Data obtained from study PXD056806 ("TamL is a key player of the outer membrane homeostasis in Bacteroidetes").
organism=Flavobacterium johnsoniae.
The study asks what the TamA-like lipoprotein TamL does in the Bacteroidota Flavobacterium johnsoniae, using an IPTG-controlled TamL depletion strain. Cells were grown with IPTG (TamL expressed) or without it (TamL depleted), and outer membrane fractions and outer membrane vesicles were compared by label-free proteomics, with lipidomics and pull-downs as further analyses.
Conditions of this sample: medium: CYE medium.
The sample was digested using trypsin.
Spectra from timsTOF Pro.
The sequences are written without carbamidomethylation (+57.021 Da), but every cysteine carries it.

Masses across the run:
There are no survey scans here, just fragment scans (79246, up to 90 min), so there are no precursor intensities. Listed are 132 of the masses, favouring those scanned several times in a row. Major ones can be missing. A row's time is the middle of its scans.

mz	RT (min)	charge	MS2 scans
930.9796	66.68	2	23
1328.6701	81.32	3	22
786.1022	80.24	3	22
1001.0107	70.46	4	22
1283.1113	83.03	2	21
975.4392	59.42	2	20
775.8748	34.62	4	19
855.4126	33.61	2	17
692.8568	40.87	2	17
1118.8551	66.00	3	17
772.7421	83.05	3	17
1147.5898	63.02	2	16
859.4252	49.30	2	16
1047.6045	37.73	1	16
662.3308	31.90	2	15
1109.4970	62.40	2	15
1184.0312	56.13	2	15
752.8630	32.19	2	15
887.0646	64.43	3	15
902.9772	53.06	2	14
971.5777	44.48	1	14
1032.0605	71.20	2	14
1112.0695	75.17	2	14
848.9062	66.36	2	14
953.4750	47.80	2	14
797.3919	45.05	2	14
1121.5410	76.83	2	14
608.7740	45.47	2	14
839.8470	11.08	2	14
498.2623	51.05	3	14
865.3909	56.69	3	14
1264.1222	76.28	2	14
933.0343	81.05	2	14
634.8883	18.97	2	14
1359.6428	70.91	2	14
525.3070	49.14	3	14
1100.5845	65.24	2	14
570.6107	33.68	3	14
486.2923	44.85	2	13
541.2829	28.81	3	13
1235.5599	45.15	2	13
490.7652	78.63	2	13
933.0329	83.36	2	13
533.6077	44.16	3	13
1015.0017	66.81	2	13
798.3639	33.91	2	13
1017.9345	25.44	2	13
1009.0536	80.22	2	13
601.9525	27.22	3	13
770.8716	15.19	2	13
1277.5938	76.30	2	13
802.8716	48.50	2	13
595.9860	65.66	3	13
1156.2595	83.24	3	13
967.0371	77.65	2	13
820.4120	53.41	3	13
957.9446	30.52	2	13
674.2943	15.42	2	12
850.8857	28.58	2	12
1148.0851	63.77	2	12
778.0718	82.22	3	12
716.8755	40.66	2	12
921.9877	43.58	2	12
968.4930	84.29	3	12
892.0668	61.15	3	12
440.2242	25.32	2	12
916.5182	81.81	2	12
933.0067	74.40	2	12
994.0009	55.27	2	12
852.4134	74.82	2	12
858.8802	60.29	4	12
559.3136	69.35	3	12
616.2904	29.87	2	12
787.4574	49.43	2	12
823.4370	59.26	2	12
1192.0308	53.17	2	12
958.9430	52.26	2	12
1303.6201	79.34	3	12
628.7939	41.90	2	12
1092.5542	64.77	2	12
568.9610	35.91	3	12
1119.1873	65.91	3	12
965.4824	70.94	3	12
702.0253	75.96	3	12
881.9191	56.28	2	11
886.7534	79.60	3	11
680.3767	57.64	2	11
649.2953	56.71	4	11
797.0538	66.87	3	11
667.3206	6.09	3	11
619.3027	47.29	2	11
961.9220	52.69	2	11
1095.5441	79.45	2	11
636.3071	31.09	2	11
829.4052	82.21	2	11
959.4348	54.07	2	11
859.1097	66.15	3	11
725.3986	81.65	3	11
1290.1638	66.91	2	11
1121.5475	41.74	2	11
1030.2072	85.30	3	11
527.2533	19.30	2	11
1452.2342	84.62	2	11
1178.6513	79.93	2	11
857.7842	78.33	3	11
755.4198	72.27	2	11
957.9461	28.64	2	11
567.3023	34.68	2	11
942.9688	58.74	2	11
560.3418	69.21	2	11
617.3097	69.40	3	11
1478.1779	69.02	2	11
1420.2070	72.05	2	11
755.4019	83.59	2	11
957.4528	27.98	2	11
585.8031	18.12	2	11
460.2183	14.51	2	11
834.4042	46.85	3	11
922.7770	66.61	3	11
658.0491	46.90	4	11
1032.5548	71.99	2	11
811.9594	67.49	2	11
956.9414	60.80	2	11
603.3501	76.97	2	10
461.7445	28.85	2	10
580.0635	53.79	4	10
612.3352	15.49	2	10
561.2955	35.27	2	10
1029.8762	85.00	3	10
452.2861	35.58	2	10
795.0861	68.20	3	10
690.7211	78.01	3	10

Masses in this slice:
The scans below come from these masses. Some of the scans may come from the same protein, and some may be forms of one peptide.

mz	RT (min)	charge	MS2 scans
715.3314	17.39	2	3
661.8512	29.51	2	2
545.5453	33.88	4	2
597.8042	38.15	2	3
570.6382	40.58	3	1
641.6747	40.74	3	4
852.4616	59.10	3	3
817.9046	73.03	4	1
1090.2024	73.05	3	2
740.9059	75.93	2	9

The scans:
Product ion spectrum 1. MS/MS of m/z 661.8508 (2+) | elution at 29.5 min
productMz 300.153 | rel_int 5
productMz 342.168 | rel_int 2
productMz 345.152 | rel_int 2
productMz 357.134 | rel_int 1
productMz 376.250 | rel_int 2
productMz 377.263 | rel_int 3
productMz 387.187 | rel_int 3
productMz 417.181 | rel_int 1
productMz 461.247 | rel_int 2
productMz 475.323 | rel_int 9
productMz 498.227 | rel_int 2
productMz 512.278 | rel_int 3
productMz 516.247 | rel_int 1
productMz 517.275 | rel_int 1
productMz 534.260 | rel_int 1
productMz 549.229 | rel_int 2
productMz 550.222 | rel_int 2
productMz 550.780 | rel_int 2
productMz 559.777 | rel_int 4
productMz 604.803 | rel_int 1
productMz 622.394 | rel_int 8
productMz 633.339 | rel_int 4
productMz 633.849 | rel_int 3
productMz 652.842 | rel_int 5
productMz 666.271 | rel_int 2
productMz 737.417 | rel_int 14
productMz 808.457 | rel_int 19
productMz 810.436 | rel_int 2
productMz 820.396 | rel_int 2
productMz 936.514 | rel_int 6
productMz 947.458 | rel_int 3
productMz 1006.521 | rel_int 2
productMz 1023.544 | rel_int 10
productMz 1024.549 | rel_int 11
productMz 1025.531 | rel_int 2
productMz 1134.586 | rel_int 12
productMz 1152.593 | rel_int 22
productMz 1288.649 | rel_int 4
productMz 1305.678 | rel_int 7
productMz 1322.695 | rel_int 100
Peaks accounted for:
300.153  b3
376.250  y3
387.187  b4
475.323  y4
512.278  y9²⁺
622.394  y5
633.339  y11²⁺
652.842  precursor-H2O²⁺
737.417  y6
808.457  y7
936.514  y8
1006.521  y9-NH3
1023.544  y9
1024.549  y9 M+1
1134.586  y10-H2O
1152.593  y10
1322.695  precursor
Peptide: GLESQADFVTKK
Chance of being right: 0.99
Competing matches: none in contention

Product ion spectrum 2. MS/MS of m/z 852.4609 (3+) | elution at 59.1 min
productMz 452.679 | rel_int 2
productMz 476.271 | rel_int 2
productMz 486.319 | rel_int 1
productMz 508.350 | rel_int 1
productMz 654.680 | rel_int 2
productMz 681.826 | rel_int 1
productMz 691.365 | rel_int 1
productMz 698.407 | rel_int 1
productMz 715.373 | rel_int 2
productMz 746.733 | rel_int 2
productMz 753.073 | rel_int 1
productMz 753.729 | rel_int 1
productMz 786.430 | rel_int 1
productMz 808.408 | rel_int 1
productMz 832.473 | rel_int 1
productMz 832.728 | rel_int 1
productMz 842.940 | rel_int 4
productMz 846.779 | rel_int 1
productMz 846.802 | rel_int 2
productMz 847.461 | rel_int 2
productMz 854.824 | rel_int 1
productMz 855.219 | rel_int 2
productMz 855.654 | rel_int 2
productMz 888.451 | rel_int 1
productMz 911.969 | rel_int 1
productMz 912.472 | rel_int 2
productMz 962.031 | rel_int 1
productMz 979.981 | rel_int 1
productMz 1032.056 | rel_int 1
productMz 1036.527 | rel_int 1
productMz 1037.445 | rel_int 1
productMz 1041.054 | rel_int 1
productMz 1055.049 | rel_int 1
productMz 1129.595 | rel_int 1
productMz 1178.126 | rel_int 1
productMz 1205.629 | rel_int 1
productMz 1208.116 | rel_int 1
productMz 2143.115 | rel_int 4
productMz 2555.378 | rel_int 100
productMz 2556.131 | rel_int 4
Peaks accounted for:
476.271  y4
698.407  b13²⁺
808.408  y7
842.940  y16²⁺
846.779  precursor-NH3³⁺
979.981  y18²⁺
1032.056  b20-NH3²⁺
1036.527  y19²⁺
1178.126  y22²⁺
2143.115  y20
2555.378  precursor
Peptide: TVVLAIHHPLLSNGTHGGQFSLEK
Chance of being right: 0.90
Competing matches: none in contention

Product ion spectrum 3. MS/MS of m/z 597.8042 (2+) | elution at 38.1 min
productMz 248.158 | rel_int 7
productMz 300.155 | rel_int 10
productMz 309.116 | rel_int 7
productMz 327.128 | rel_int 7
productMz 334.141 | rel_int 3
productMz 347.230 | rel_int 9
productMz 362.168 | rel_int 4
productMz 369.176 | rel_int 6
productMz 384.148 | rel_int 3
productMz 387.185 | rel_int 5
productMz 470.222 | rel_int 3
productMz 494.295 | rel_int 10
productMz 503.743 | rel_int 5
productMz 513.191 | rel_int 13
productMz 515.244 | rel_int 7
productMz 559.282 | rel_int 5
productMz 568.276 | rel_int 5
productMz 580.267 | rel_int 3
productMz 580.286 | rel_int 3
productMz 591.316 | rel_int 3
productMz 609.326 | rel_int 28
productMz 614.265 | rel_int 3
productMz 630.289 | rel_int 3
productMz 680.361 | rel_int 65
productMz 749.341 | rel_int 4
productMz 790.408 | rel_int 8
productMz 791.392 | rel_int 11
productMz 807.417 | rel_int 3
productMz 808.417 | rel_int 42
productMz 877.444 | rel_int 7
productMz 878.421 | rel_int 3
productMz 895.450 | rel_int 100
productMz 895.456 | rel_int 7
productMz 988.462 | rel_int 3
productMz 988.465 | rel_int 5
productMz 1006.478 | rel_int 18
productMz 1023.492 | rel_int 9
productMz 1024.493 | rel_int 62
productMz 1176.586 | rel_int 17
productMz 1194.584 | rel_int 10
Relative to scan 1, this peptide measures about 128.09 Da lighter. The peaks in common include that scan's b3 and b4. Shifted by that mass: scan 1's y3 to 248.158 (y2 here), y4 to 347.230 (y3 here), y5 to 494.295 (y4 here), y6 to 609.326 (y5 here), y7 to 680.361 (y6 here).
Peaks accounted for:
248.158  y2
300.155  b3
334.141  internal ADF
347.230  y3
362.168  internal DFV
369.176  b4-H2O
387.185  b4
494.295  y4
503.743  y9-H2O²⁺
515.244  b5
568.276  b6-H2O
591.316  y5-H2O
609.326  y5
680.361  y6
790.408  y7-H2O
791.392  y7-NH3
808.417  y7
877.444  y8-H2O
878.421  y8-NH3
895.450  y8
1006.478  y9-H2O
1024.493  y9
Peptide: GLESQADFVTK
Chance of being right: 0.99
Competing matches: none in contention

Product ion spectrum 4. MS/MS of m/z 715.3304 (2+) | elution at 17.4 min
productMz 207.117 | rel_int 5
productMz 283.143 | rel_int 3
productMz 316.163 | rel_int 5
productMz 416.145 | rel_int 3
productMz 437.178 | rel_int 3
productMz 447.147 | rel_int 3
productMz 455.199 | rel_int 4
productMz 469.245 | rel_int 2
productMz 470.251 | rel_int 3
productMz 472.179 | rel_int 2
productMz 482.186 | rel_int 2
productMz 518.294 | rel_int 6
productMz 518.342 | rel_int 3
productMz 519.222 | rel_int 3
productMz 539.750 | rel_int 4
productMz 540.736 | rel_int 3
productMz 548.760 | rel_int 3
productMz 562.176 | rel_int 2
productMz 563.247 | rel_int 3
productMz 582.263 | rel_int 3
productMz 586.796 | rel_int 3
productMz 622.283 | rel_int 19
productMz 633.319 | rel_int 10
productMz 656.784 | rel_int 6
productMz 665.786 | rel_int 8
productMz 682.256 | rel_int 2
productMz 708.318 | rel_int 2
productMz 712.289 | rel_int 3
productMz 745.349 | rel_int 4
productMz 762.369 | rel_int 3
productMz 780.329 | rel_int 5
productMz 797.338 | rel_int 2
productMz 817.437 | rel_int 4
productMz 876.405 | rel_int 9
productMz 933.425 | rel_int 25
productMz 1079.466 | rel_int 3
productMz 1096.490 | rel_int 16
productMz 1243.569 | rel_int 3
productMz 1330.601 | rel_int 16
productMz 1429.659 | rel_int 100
Peaks accounted for:
316.163  b3-H2O
518.294  y4
539.750  y9-H2O²⁺
622.283  y10²⁺
633.319  y5
656.784  y11-H2O²⁺
762.369  y6
780.329  b7-NH3
797.338  b7
876.405  y7
933.425  y8
1079.466  y9-NH3
1096.490  y9
1243.569  y10
1330.601  y11
1429.659  precursor
Peptide: VSFYGNEN[Deamidated]NKEK
Chance of being right: 0.95
Competing matches: none in contention

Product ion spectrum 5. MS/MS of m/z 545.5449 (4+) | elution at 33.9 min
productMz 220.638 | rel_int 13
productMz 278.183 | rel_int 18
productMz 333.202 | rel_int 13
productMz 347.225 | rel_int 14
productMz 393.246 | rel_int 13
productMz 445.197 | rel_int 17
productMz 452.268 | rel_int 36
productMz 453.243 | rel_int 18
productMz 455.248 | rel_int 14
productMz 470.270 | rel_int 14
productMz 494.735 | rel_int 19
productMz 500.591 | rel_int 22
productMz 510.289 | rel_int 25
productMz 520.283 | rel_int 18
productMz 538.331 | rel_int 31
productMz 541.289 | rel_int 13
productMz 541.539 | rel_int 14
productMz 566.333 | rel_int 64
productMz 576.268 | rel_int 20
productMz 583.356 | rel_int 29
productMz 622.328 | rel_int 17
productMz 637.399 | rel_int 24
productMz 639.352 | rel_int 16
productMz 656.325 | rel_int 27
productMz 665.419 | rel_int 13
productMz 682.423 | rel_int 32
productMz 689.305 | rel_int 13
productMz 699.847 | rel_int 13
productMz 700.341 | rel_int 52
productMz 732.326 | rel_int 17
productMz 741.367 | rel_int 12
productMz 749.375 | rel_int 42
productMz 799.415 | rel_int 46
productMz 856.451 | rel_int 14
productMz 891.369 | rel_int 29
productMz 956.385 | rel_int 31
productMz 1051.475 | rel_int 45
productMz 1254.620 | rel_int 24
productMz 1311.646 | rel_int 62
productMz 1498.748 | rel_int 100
Peaks accounted for:
333.202  b6-NH3²⁺
347.225  y3
452.268  b4-H2O
453.243  b4-NH3
470.270  b4
510.289  y4
541.289  precursor-NH3⁴⁺
541.539  precursor-NH3⁴⁺ M+1
566.333  b5-NH3
583.356  b5
656.325  y11²⁺
682.423  b6
699.847  y12²⁺
749.375  y13²⁺
1254.620  y10
1311.646  y11
Peptide: QKNVIVVSGHDHNLQYISK
Chance of being right: 0.90
Competing matches: none in contention

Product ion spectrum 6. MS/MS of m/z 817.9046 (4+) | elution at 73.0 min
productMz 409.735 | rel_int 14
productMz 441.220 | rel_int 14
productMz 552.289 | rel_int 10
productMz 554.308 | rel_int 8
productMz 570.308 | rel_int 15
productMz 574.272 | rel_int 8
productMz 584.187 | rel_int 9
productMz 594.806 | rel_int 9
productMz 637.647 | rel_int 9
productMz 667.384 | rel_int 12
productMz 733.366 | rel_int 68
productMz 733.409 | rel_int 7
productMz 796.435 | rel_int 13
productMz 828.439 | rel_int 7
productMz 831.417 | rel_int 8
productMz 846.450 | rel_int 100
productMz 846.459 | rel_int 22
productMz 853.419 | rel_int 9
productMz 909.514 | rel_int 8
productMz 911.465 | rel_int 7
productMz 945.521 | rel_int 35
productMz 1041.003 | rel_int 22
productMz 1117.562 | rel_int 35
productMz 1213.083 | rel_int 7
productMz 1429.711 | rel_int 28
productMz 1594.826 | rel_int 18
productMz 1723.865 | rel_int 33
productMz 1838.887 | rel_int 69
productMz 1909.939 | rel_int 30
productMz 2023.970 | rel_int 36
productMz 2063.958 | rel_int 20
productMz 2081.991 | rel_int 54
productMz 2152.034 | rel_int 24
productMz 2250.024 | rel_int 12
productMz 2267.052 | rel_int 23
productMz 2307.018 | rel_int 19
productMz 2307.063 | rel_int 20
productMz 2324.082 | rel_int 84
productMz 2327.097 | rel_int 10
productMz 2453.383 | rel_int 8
Peaks accounted for:
441.220  y3
552.289  b5-H2O
554.308  y4
570.308  b5
594.806  b11²⁺
667.384  y5
733.366  b6
796.435  y6
828.439  b7-H2O
846.450  b7
853.419  y14-H2O²⁺
909.514  y7
945.521  b8
1041.003  y18²⁺
1117.562  b10
1594.826  y13
1723.865  y14
1838.887  y15
1909.939  y16
2023.970  y17
2063.958  y18-NH3
2152.034  y19
2250.024  y20-NH3
2267.052  y20
2307.063  y21-NH3
2324.082  y21
Peptide: IAHTFYLVGDAGNADEEQAQQTLELLHER
Chance of being right: 0.99
Competing matches: none in contention

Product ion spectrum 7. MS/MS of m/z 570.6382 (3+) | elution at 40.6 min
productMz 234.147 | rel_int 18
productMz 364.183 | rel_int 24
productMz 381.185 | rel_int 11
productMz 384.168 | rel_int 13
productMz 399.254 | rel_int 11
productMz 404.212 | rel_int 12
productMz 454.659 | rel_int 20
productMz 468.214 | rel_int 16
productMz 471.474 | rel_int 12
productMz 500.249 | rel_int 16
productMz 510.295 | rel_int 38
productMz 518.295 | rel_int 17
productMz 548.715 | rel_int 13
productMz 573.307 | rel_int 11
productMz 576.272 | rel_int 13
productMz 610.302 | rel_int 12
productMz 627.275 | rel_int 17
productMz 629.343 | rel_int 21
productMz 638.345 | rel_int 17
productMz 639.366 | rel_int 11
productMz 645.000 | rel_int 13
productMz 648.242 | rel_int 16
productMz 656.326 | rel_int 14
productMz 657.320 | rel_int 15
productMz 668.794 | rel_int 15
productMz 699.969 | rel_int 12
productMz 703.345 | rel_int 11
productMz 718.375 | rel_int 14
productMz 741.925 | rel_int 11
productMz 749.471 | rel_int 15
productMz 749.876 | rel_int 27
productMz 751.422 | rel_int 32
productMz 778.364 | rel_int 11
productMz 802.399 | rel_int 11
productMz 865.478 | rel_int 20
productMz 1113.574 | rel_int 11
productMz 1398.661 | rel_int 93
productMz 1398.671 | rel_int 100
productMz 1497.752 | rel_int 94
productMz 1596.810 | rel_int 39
Peaks accounted for:
234.147  y2
381.185  internal VSGH
399.254  b4
510.295  y4
518.295  internal LQYI
638.345  y5
656.326  y11²⁺
751.422  y6
865.478  y7
1398.671  y12
1497.752  y13
1596.810  y14
Peptide: IVVSGHDHNLQYISK
Chance of being right: 0.99
Competing matches: none in contention

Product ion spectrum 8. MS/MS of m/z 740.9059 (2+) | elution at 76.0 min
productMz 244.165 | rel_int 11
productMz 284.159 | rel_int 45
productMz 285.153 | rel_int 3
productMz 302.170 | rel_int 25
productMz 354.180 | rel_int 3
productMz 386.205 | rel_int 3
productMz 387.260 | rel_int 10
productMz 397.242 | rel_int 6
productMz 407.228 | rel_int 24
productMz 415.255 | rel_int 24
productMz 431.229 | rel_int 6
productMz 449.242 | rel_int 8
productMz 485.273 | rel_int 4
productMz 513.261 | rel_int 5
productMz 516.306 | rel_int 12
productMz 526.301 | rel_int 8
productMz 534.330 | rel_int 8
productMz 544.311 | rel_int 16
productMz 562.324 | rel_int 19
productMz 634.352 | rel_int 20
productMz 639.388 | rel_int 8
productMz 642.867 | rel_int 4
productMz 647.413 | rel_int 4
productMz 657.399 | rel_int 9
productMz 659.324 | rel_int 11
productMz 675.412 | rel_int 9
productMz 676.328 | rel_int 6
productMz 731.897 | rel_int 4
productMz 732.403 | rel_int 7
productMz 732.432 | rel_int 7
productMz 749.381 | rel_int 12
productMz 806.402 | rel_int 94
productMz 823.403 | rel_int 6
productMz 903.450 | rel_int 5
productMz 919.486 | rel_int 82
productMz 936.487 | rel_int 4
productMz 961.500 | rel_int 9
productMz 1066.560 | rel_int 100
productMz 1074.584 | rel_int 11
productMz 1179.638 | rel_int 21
Peaks accounted for:
244.165  y2
284.159  b3-H2O
302.170  b3
387.260  a4
397.242  b4-H2O
407.228  y3
415.255  b4
534.330  a5
544.311  b5-H2O
562.324  b5
634.352  y5
647.413  a6
657.399  b6-H2O
675.412  b6
731.897  precursor-H2O²⁺
732.432  b7
749.381  y6
806.402  y7
919.486  y8
961.500  b9
1066.560  y9
1074.584  b10
1179.638  y10
Peptide: STLIFLGDNIYPK
Chance of being right: 0.50
Competing matches: STLLFLGDNIYPK, 0.50
Mass alone cannot separate the I and L versions.

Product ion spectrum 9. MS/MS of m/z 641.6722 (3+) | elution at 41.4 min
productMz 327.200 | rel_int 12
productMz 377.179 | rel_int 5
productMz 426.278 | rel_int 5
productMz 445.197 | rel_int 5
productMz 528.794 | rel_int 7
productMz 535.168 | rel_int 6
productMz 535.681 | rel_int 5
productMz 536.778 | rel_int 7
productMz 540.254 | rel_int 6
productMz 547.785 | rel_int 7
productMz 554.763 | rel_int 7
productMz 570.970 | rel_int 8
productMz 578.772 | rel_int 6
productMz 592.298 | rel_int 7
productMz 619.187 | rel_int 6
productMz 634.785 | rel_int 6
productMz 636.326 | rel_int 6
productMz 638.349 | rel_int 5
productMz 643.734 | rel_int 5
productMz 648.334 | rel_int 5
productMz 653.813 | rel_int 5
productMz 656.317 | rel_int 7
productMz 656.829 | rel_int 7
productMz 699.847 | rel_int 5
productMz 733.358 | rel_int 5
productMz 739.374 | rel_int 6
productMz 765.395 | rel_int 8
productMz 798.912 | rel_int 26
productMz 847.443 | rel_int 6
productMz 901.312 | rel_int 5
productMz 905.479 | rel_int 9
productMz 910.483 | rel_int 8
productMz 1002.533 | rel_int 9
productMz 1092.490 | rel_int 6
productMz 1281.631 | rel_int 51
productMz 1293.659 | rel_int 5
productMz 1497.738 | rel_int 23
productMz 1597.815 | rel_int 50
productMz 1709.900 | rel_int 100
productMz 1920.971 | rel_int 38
Compared with scan 7, the neutral mass is about 213.10 Da heavier. Recurring here: that scan's y5, y11²⁺ and y13.
Peaks accounted for:
327.200  b3
426.278  b4
638.349  y5
656.317  y11²⁺
699.847  y12²⁺
798.912  y14²⁺
1002.533  y8
1293.659  y11-H2O
1497.738  y13
1709.900  y15
Peptide: NVIVVSGHDHNLQYISK
Chance of being right: 0.90
Competing matches: none in contention

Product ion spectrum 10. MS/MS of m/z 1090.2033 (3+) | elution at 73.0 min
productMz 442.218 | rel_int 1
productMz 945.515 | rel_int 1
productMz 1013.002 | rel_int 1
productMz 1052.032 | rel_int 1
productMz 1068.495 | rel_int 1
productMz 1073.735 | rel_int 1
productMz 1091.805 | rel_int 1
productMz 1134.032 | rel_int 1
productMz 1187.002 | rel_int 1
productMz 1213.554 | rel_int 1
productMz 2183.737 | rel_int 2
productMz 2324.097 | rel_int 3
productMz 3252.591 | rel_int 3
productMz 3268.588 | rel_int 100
Peaks accounted for:
945.515  b8
1134.032  y20²⁺
2324.097  y21
3268.588  precursor
Peptide: IAHTFYLVGDAGNADEEQAQQTLELLHER
Chance of being right: 0.60
Competing matches: none in contention

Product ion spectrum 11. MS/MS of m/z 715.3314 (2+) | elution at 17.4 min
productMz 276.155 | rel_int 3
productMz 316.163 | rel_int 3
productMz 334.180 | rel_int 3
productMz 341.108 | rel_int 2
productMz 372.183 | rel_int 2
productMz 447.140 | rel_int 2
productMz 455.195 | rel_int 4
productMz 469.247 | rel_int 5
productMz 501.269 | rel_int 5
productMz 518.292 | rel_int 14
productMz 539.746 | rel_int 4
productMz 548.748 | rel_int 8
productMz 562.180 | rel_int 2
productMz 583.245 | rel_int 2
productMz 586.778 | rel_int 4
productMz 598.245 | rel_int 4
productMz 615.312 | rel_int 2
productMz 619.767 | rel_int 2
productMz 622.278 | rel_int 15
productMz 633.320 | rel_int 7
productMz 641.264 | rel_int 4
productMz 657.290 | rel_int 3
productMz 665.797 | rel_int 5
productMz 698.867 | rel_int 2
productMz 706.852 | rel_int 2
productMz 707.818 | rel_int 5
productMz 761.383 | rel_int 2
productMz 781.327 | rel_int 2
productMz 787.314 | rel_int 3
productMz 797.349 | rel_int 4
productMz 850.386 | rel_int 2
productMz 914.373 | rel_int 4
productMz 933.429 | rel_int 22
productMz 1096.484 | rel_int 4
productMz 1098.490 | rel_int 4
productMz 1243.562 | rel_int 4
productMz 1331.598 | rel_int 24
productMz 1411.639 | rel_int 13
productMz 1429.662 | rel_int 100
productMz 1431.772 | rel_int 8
Same precursor as scan 4 and at about the same time. Recurring here: scan 4's b7, y4, y5, y8, y9, y10 and y10²⁺.
Peaks accounted for:
276.155  y2
316.163  b3-H2O
334.180  b3
455.195  internal SFYG
501.269  y4-NH3
518.292  y4
539.746  y9-H2O²⁺
548.748  y9²⁺
615.312  y5-H2O
622.278  y10²⁺
633.320  y5
657.290  y11-NH3²⁺
665.797  y11²⁺
797.349  b7
933.429  y8
1096.484  y9
1243.562  y10
1429.662  precursor
Peptide: VSFYGNEN[Deamidated]NKEK
Chance of being right: 0.95
Competing matches: none in contention

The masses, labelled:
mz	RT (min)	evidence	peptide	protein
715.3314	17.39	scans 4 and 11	VSFYGNEN[Deamidated]NKEK	Metallophosphoesterase (A5FA43)
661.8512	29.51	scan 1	GLESQADFVTKK	Metallophosphoesterase (A5FA43)
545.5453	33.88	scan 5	QKNVIVVSGHDHNLQYISK	Metallophosphoesterase (A5FA43)
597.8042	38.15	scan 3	GLESQADFVTK	Metallophosphoesterase (A5FA43)
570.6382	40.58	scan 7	IVVSGHDHNLQYISK	Metallophosphoesterase (A5FA43)
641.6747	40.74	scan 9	NVIVVSGHDHNLQYISK	Metallophosphoesterase (A5FA43)
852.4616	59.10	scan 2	TVVLAIHHPLLSNGTHGGQFSLEK	Metallophosphoesterase (A5FA43)
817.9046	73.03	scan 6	IAHTFYLVGDAGNADEEQAQQTLELLHER	Metallophosphoesterase (A5FA43)
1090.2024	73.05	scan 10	IAHTFYLVGDAGNADEEQAQQTLELLHER (uncertain)	Metallophosphoesterase (A5FA43), if the peptide is right
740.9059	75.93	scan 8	STLIFLGDNIYPK (I or L uncertain)	Metallophosphoesterase (A5FA43)

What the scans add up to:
- Scans 1, 2, 3, 4, 5, 6, 7, 8, 9 and 11: 9 peptides of Metallophosphoesterase (Fjoh_4929, A5FA43). These scans cover residues 54-82, 90-102, 149-160, 231-254, 305-323 and 368-379 of its 1243 residues. Scan 10 may belong here too.